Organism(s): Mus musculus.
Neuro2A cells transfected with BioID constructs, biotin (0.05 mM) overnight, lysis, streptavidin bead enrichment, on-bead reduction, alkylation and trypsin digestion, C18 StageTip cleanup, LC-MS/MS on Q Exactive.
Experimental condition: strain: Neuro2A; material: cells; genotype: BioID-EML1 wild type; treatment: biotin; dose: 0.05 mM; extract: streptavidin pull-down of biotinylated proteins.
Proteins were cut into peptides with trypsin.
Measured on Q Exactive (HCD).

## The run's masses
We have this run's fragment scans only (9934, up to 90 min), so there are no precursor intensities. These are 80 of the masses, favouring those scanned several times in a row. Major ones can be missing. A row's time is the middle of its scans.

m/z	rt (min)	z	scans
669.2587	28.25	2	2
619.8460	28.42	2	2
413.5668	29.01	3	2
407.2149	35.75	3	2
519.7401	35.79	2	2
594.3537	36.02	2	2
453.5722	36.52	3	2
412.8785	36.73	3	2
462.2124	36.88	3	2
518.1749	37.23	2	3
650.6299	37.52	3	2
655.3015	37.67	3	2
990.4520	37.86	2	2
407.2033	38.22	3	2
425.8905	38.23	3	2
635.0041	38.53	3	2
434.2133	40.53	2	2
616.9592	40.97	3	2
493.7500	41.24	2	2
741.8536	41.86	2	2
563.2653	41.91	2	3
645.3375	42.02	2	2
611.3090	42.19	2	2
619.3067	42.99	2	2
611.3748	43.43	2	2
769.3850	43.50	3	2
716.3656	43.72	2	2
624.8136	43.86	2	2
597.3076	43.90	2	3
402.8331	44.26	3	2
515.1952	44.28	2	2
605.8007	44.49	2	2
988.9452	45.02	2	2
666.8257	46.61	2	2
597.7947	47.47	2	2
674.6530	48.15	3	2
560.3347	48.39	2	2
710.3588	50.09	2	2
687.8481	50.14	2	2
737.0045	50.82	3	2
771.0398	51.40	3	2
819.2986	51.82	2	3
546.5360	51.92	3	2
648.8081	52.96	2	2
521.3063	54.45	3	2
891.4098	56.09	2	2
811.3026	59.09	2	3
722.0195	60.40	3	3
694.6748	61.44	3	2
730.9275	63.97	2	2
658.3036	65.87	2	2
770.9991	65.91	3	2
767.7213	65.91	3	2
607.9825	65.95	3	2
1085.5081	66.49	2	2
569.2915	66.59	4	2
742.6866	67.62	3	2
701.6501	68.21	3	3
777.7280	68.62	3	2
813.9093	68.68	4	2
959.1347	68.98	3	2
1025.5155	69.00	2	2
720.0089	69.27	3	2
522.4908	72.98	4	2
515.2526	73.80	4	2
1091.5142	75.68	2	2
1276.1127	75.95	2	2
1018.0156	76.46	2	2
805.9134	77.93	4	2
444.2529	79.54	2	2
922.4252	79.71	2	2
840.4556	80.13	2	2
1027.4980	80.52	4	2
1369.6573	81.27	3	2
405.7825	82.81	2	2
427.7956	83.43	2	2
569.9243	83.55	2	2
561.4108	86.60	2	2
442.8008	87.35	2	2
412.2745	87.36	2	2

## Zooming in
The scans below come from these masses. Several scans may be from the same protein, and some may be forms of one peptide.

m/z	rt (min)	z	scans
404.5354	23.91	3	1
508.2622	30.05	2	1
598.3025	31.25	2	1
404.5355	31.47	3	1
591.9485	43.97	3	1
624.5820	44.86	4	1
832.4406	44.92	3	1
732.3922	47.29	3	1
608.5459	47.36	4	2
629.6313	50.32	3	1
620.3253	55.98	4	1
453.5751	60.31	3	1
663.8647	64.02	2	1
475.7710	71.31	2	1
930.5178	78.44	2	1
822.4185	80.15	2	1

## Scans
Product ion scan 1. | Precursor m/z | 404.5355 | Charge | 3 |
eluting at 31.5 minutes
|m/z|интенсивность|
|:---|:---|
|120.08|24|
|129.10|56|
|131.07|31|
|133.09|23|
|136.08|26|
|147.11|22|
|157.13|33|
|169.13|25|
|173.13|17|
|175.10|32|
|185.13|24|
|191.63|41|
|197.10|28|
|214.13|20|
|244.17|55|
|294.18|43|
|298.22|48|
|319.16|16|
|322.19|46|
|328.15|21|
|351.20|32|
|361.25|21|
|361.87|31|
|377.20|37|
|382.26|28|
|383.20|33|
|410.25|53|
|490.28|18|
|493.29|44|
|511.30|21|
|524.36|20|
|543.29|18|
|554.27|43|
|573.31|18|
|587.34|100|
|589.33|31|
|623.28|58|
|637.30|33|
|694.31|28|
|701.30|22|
Proposed sequence: GRPVTM[Oxidation]YM[Oxidation]PK 99%
Fragment assignments:
y1-H2O: 129.10
imm Y: 136.08
y1: 147.11
b2-NH3: 197.10
b2: 214.13
y2: 244.17
a4: 382.26
parent-CH4SO+++: 383.20
b4: 410.25
b5-H2O: 493.29
b5: 511.30
y4: 554.27
y5-CH4SO: 637.30
y5: 701.30

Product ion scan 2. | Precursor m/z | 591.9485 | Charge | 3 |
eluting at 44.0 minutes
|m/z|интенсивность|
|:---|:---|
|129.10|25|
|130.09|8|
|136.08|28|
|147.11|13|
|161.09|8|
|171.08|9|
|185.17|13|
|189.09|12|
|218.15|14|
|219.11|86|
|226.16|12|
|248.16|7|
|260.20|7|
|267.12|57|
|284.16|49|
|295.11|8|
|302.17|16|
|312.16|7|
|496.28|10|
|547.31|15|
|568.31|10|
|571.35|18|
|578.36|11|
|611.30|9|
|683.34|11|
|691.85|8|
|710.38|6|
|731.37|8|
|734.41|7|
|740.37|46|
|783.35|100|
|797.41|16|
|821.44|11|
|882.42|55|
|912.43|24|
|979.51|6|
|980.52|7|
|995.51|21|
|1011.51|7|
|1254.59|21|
Proposed sequence: YMPKDQVDSYSLEAK 99%
Fragment assignments:
y1-H2O: 129.10
y1-NH3: 130.09
imm Y: 136.08
y1: 147.11
y2: 218.15
a2: 267.12
b2: 295.11
y5: 547.31
int(PKDQV): 568.31
y12-NH3++: 683.34
y12++: 691.85
y6: 710.38
y13-H2O++: 731.37
y13++: 740.37
y7: 797.41
y8: 912.43
y9: 1011.51
y11: 1254.59

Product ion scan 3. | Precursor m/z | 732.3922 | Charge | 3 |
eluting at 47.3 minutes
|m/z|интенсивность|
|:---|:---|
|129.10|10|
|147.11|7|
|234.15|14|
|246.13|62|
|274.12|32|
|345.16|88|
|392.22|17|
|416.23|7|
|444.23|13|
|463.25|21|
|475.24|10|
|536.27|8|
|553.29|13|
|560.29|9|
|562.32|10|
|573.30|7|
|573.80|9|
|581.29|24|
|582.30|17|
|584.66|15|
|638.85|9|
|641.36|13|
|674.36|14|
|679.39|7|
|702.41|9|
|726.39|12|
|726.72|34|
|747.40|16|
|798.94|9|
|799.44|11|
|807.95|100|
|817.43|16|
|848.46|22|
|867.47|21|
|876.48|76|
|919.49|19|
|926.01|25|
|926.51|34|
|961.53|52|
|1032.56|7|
Proposed sequence: C[Carbamidomethyl]LAVHPDRITIATGQVAGTSK 99%
Fragment assignments:
y1-H2O: 129.10
y1: 147.11
y2: 234.15
a2: 246.13
b2: 274.12
b3: 345.16
y4: 392.22
a4: 416.23
b4: 444.23
y5: 463.25
b8++: 475.24
a5: 553.29
y6: 562.32
b10-H2O++: 573.30
b10-H2O++ isotope: 573.80
b5: 581.29
b10++: 582.30
b11++: 638.85
y19+++: 641.36
b12++: 674.36
parent-H2O+++: 726.39
parent-NH3+++: 726.72
y8: 747.40
y16-H2O++: 798.94
y16-NH3++: 799.44
y16++: 807.95
b15++: 817.43
y9: 848.46
y17-H2O++: 867.47
y17++: 876.48
y10: 919.49
y18++: 926.01
y18++ isotope: 926.51
y19++: 961.53
y11: 1032.56

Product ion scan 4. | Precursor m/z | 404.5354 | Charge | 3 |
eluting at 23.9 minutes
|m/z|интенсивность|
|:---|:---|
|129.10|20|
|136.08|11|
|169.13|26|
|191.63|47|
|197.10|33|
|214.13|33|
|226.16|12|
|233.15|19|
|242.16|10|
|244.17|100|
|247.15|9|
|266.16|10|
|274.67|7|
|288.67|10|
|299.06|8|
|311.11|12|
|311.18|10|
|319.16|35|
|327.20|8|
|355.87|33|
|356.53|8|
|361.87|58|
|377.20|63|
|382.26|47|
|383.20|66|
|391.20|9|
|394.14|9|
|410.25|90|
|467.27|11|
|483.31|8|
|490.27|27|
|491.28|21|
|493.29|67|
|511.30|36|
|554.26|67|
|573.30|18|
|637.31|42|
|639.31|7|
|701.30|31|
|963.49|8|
The same precursor as scan 1, but 8 min earlier. Recurring here: scan 1's b2, b4, b5, y2, y4 and y5.
Proposed sequence: GRPVTM[Oxidation]YM[Oxidation]PK 99%
Fragment assignments:
y1-H2O: 129.10
imm Y: 136.08
b2-NH3: 197.10
b2: 214.13
y2-H2O: 226.16
y2: 244.17
b5-H2O++: 247.15
int(M[Oxidation]Y): 311.11
b3: 311.18
y3-CH4SO: 327.20
a4: 382.26
parent-CH4SO+++: 383.20
y3: 391.20
b4: 410.25
y4-CH4SO: 490.27
b5-H2O: 493.29
b5: 511.30
y4: 554.26
y5-CH4SO: 637.31
y5: 701.30

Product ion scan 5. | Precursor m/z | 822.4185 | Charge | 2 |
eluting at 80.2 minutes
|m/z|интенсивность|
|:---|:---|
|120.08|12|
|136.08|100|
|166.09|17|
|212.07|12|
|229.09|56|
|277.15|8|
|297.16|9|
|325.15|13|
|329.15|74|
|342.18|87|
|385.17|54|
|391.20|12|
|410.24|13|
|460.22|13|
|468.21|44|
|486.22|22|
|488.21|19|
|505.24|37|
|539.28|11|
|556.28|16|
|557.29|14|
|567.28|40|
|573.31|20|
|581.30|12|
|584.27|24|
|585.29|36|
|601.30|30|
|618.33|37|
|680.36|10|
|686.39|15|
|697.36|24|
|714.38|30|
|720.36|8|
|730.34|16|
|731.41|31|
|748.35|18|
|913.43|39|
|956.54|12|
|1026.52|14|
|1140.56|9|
Proposed sequence: NNLYLLPTGETVYF 99%
Fragment assignments:
imm F: 120.08
imm Y: 136.08
y1: 166.09
b2-NH3: 212.07
b2: 229.09
int(LY): 277.15
b3-NH3: 325.15
y2: 329.15
b3: 342.18
int(PTGE): 385.17
int(NLY): 391.20
int(PTGET): 486.22
b4-NH3: 488.21
b4: 505.24
int(PTGETV): 585.29
b5-NH3: 601.30
b5: 618.33
b6-NH3: 714.38
b6: 731.41
y8: 913.43
y9: 1026.52

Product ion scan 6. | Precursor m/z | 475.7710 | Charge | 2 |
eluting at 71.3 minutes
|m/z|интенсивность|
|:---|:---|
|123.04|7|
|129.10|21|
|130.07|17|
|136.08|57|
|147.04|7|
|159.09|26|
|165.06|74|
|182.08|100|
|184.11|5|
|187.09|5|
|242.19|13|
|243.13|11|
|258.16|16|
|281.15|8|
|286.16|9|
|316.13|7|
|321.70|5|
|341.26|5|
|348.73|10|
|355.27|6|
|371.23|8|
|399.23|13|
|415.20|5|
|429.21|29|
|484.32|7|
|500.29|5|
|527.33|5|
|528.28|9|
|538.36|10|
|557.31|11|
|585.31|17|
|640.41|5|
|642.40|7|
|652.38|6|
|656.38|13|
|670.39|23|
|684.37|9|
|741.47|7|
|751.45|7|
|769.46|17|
Proposed sequence: LKLEWVY 98%
Fragment assignments:
imm Y: 136.08
imm W: 159.09
y1: 182.08
b2: 242.19
int(LE): 243.13
int(WV-CO): 258.16
y2: 281.15
int(WV): 286.16
int(EW): 316.13
b3: 355.27
int(EWV): 415.20
int(LEW): 429.21
b4: 484.32
int(KLEW): 557.31
a5: 642.40
b5-H2O: 652.38
b5: 670.39
a6: 741.47
b6-H2O: 751.45
b6: 769.46

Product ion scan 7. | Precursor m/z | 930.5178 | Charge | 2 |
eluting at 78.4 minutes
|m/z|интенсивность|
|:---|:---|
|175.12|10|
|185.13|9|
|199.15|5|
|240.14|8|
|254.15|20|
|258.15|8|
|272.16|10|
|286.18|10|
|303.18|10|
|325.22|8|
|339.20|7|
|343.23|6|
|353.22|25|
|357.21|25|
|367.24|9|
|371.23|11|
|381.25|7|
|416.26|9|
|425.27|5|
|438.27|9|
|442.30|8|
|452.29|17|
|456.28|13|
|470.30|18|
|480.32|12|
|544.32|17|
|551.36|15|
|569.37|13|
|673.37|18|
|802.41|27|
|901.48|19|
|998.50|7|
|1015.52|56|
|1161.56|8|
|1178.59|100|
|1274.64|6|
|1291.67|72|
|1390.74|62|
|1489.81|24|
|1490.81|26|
Proposed sequence: IASVVVLYNVEEQLQR 99%
Fragment assignments:
y1: 175.12
b2: 185.13
int(VV): 199.15
int(ASV-H2O): 240.14
b3-H2O: 254.15
int(ASV): 258.15
b3: 272.16
int(SVV): 286.18
y2: 303.18
a4: 343.23
b4-H2O: 353.22
int(ASVV): 357.21
b4: 371.23
y3: 416.26
a5: 442.30
b5-H2O: 452.29
b5: 470.30
y4: 544.32
b6-H2O: 551.36
b6: 569.37
y5: 673.37
y6: 802.41
y7: 901.48
y8-NH3: 998.50
y8: 1015.52
y9-NH3: 1161.56
y9: 1178.59
y10-NH3: 1274.64
y10: 1291.67
y11: 1390.74
y12: 1489.81
y12 isotope: 1490.81

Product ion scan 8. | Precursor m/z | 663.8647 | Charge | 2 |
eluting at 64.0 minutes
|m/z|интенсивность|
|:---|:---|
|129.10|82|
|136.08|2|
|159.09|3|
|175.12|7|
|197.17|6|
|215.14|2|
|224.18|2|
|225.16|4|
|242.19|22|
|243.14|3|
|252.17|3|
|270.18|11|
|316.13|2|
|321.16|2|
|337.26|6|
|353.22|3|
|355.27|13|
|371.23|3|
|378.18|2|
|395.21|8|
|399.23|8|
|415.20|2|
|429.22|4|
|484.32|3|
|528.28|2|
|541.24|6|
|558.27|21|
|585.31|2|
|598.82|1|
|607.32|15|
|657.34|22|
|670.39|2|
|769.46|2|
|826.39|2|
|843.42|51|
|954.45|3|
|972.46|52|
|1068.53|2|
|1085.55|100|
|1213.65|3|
Against scan 6, this peptide measures about 376.19 Da heavier. Recurring here: that scan's b2, b3, b4, b5 and b6. Shifted by that mass: that scan's y1 to 558.27 (y4 here), y2 to 657.34 (y5 here).
Proposed sequence: LKLEWVYGYR 99%
Fragment assignments:
imm Y: 136.08
imm W: 159.09
y1: 175.12
int(LE-CO): 215.14
b2-H2O: 224.18
b2-NH3: 225.16
b2: 242.19
int(LE): 243.14
int(EW): 316.13
y2-NH3: 321.16
b3-H2O: 337.26
int(KLE-H2O): 353.22
b3: 355.27
int(KLE): 371.23
y3-NH3: 378.18
y3: 395.21
int(EWV): 415.20
int(LEW): 429.22
b4: 484.32
int(LEWV): 528.28
y4-NH3: 541.24
y4: 558.27
y9-NH3++: 598.82
y9++: 607.32
y5: 657.34
b5: 670.39
b6: 769.46
y6-NH3: 826.39
y6: 843.42
y7-H2O: 954.45
y7: 972.46
y8: 1085.55
y9: 1213.65

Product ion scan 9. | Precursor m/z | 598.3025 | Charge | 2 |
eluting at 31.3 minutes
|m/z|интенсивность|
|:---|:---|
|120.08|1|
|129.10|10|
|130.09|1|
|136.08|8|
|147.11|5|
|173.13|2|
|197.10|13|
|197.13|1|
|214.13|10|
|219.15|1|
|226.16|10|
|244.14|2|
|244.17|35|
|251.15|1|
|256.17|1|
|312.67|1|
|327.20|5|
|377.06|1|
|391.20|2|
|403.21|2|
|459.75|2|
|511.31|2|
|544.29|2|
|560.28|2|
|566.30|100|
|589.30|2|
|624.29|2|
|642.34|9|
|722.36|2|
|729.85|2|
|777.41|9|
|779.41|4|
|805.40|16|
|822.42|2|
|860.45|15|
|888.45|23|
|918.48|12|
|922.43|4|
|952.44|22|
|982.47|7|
Compared with scan 4, this peptide measures about 15.99 Da lighter. The peaks in common include that scan's b2, y2 and y3.
Proposed sequence: GRPVTMYM[Oxidation]PK 99%
Fragment assignments:
y1-H2O: 129.10
y1-NH3: 130.09
imm Y: 136.08
y1: 147.11
b2-NH3: 197.10
b2: 214.13
y2-H2O: 226.16
y2: 244.17
b6-H2O++: 312.67
y3-CH4SO: 327.20
y3: 391.20
b7++: 403.21
parent-CH4SO++: 566.30
parent-H2O++: 589.30
b6: 642.34
a7: 777.41
b7: 805.40
b8-CH4SO: 888.45
y8-CH4SO: 918.48
b8: 952.44
y8: 982.47

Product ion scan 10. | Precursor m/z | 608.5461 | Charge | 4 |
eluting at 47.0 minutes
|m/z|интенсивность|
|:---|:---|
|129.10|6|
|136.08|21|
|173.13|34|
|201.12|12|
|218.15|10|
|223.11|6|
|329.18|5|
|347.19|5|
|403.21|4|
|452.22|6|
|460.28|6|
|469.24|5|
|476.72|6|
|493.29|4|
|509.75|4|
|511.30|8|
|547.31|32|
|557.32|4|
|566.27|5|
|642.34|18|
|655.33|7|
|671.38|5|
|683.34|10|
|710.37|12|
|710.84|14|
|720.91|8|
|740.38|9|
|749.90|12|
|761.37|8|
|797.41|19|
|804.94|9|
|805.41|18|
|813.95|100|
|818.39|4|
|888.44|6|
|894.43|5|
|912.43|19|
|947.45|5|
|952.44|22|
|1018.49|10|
Compared with scan 9, this peptide measures about 1235.56 Da heavier. Recurring here: that scan's b6, b7, b7++ and b8.
Proposed sequence: GRPVTMYM[Oxidation]PKDQVDSYSLEAK 99%
Fragment assignments:
y1-H2O: 129.10
imm Y: 136.08
y2-NH3: 201.12
y2: 218.15
y3-H2O: 329.18
y3: 347.19
b7++: 403.21
y4: 460.28
int(PKDQ): 469.24
b8++: 476.72
b5-H2O: 493.29
b5: 511.30
y5: 547.31
b6: 642.34
y12-NH3++: 683.34
y6: 710.37
b12++: 710.84
y13++: 740.38
y7: 797.41
b7: 805.41
b8-CH4SO: 888.44
y8-H2O: 894.43
y8: 912.43
b8: 952.44

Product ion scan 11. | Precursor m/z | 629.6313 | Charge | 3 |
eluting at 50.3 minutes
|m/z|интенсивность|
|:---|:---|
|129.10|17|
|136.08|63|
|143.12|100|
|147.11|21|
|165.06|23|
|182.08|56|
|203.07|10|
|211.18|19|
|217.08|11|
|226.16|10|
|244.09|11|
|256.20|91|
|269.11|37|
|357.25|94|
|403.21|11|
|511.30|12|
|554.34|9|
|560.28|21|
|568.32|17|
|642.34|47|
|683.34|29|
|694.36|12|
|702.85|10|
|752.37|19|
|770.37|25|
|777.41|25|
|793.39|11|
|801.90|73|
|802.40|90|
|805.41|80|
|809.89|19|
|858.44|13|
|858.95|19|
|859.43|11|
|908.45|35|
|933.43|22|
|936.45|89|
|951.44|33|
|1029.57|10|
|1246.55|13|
Against scan 10, this peptide measures about 544.28 Da lighter. Shared peaks include scan 10's b5, b6, b7 and b7++.
Proposed sequence: GRPVTMYMPKDQVDSY 99%
Fragment assignments:
imm Y: 136.08
y1: 182.08
y2: 269.11
b7++: 403.21
b5: 511.30
b6: 642.34
int(PKDQVD): 683.34
b12++: 702.85
a7: 777.41
b7: 805.41
b14++: 809.89
a8: 908.45
y8-H2O: 933.43
b8: 936.45
y8: 951.44

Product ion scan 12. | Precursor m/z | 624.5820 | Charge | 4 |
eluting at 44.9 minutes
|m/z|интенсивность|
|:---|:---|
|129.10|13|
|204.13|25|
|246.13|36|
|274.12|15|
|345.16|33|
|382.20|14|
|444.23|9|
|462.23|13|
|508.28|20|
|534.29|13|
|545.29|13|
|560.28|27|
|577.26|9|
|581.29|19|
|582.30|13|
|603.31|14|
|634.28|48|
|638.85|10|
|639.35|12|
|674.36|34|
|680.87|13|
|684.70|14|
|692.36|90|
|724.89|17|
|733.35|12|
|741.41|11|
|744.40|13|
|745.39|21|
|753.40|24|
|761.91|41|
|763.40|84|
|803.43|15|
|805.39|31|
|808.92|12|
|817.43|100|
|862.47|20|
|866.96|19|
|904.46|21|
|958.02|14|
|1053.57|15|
Relative to scan 3, this peptide measures about 300.14 Da heavier. Recurring here: that scan's b2, b3, b4, b5, b10++, b11++, b12++ and b15++. Shifted by that mass, divided by the ion's charge: scan 3's y2 to 534.29 (y5 here), y4 to 692.36 (y7 here), y5 to 763.40 (y8 here), y6 to 862.47 (y9 here), y16++ to 958.02 (y19++ here).
Proposed sequence: C[Carbamidomethyl]LAVHPDRITIATGQVAGTSKDGK 99%
Fragment assignments:
y1-H2O: 129.10
y2: 204.13
a2: 246.13
b2: 274.12
b3: 345.16
y8++: 382.20
b4: 444.23
y5: 534.29
b15+++: 545.29
b5: 581.29
b10++: 582.30
b11++: 638.85
b11++ isotope: 639.35
b12++: 674.36
y20+++: 684.70
y7: 692.36
b13++: 724.89
y22+++: 741.41
b14-H2O++: 744.40
y8-H2O: 745.39
b14++: 753.40
y8: 763.40
b15-NH3++: 808.92
b15++: 817.43
y9: 862.47
b16++: 866.96
y19++: 958.02

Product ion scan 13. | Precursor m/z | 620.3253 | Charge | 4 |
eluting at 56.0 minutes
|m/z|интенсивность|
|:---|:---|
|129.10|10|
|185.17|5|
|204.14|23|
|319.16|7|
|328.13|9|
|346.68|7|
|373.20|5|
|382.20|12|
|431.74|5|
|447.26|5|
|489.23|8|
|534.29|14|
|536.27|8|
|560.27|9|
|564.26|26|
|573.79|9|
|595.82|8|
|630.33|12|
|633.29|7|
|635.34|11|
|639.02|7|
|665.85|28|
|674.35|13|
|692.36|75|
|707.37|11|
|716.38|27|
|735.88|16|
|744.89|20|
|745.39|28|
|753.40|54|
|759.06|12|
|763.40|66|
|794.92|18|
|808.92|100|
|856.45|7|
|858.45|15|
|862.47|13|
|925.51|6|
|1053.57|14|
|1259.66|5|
Compared with scan 12, this peptide measures about 17.03 Da lighter. Shared peaks include that scan's y2, y5, y7, y8, y8++ and y9. Moved by the same mass, divided by the ion's charge: scan 12's b3 to 328.13, b5 to 564.26, b10++ to 573.79, b11++ to 630.33, b12++ to 665.85.
Proposed sequence: C[Pyro-carbamidomethyl]LAVHPDRITIATGQVAGTSKDGK 70%
Fragment assignments:
y1-H2O: 129.10
y2: 204.14
y3: 319.16
b3: 328.13
y7++: 346.68
y8-H2O++: 373.20
y8++: 382.20
y9++: 431.74
y4: 447.26
y5: 534.29
a5: 536.27
b5: 564.26
b10++: 573.79
b11++: 630.33
y6: 635.34
y19+++: 639.02
b12++: 665.85
y7-H2O: 674.35
y7: 692.36
b13-H2O++: 707.37
b13++: 716.38
b14-H2O++: 735.88
b14++: 744.89
y8-H2O: 745.39
b22+++: 759.06
y8: 763.40
b15++: 808.92
b16++: 858.45
y9: 862.47
b11: 1259.66

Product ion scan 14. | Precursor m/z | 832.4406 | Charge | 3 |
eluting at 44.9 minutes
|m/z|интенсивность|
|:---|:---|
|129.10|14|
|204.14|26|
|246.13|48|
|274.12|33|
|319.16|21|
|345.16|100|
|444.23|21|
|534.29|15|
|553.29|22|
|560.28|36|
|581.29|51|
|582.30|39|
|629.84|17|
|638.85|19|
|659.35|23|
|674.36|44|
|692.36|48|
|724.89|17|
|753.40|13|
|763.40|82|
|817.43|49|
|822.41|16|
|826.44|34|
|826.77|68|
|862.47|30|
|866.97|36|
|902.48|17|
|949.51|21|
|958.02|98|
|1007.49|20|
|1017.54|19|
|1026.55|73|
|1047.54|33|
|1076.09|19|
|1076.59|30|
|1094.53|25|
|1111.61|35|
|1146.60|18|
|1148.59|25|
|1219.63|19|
Same neutral mass as scan 12, at another charge and at about the same time. The peaks in common include scan 12's b15++, b16++, y2, y5, y7, y8, y9 and y19++.
Proposed sequence: C[Carbamidomethyl]LAVHPDRITIATGQVAGTSKDGK 99%
Fragment assignments:
y1-H2O: 129.10
y2: 204.14
a2: 246.13
b2: 274.12
y3: 319.16
b3: 345.16
b4: 444.23
y5: 534.29
a5: 553.29
b5: 581.29
b10++: 582.30
b11-H2O++: 629.84
b11++: 638.85
b12++: 674.36
y7: 692.36
b13++: 724.89
b14++: 753.40
y8: 763.40
b15++: 817.43
parent-H2O+++: 826.44
parent-NH3+++: 826.77
y9: 862.47
b16++: 866.97
b17++: 902.48
y19-NH3++: 949.51
y19++: 958.02
y20-H2O++: 1017.54
y20++: 1026.55
y11: 1047.54
y21++: 1076.09
y21++ isotope: 1076.59
y22++: 1111.61
b22++: 1146.60
y12: 1148.59
y13: 1219.63

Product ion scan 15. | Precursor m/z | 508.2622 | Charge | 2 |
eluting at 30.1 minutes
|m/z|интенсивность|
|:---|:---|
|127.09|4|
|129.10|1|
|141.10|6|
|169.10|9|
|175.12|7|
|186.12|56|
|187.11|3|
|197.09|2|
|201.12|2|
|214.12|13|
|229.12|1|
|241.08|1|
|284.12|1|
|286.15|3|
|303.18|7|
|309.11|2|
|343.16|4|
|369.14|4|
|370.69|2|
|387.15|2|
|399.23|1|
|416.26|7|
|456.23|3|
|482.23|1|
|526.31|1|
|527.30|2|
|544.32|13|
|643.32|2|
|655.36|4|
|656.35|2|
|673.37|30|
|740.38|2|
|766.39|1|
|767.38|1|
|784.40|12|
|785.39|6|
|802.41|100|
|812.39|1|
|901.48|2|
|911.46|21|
Compared with scan 7, the neutral mass is about 844.51 Da lighter. Shared peaks include that scan's y1, y2, y3, y4, y5, y6 and y7.
Proposed sequence: NVEEQLQR 99%
Fragment assignments:
y1: 175.12
a2: 186.12
b2-NH3: 197.09
int(VE-CO): 201.12
b2: 214.12
int(VE): 229.12
y2-NH3: 286.15
y2: 303.18
b3: 343.16
int(EEQ-H2O): 369.14
int(EEQ): 387.15
y3-NH3: 399.23
y3: 416.26
y4-H2O: 526.31
y4-NH3: 527.30
y4: 544.32
y5-H2O: 655.36
y5: 673.37
y6-H2O: 784.40
y6: 802.41
y7: 901.48

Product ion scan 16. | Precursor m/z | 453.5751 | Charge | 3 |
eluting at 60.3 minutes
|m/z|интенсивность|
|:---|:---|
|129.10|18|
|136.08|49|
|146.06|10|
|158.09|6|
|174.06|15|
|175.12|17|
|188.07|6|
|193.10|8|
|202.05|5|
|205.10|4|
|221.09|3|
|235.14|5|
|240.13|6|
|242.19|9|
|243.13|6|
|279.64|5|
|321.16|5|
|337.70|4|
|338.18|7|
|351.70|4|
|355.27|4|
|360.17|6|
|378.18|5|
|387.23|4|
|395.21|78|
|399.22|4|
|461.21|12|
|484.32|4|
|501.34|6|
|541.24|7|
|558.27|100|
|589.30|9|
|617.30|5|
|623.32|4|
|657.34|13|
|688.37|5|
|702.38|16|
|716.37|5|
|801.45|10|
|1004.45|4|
Compared with scan 8, the neutral mass is about 31.99 Da heavier. The peaks in common include that scan's b2, b3, b4, y1, y3, y4 and y5. Shifted by that mass, divided by the ion's charge: scan 8's b5 to 702.38, b6 to 801.45, y7 to 1004.45, y9++ to 623.32.
Proposed sequence: LKLEW[Dioxidation]VYGYR 90%
Fragment assignments:
imm Y: 136.08
y1-NH3: 158.09
y1: 175.12
int(YG-CO): 193.10
int(YG): 221.09
b2: 242.19
int(LE): 243.13
y4++: 279.64
y2-NH3: 321.16
y2: 338.18
b5++: 351.70
b3: 355.27
y3-NH3: 378.18
y3: 395.21
int(LEW[Dioxidation]): 461.21
b4: 484.32
y4-NH3: 541.24
y4: 558.27
int(KLEW[Dioxidation]): 589.30
y9++: 623.32
y5: 657.34
b5: 702.38
b6: 801.45
y7: 1004.45

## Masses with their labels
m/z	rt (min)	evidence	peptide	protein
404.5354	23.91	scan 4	GRPVTM[Oxidation]YM[Oxidation]PK	Eml1
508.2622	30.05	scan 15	NVEEQLQR	Eml1
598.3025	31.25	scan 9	GRPVTMYM[Oxidation]PK	Eml1
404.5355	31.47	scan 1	GRPVTM[Oxidation]YM[Oxidation]PK	Eml1
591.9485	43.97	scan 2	YMPKDQVDSYSLEAK	Eml1
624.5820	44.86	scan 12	C[Carbamidomethyl]LAVHPDRITIATGQVAGTSKDGK	Eml1
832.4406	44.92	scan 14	C[Carbamidomethyl]LAVHPDRITIATGQVAGTSKDGK	Eml1
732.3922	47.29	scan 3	C[Carbamidomethyl]LAVHPDRITIATGQVAGTSK	Eml1
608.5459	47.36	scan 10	GRPVTMYM[Oxidation]PKDQVDSYSLEAK	Eml1
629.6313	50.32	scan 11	GRPVTMYMPKDQVDSY	Eml1
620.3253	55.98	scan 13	C[Pyro-carbamidomethyl]LAVHPDRITIATGQVAGTSKDGK (uncertain)	Eml1, if the peptide is right
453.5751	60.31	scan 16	LKLEW[Dioxidation]VYGYR	Eml1 (or a close relative)
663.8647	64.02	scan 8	LKLEWVYGYR	Eml1 (or a close relative)
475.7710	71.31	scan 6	LKLEWVY	Eml1 (or a close relative)
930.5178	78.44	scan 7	IASVVVLYNVEEQLQR	Eml1
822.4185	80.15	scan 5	NNLYLLPTGETVYF	Eml1

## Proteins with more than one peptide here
- Scans 1, 2, 3, 4, 5, 6, 7, 8, 9, 10, 11, 12, 14, 15 and 16: 11 peptides of Echinoderm microtubule-associated protein-like 1 (Eml1, Q05BC3). These scans cover residues 192-212, 220-229, 235-264 and 275-298 of its 814 residues. 2 of the peptides could also come from a close relative. Scan 13 may belong here too.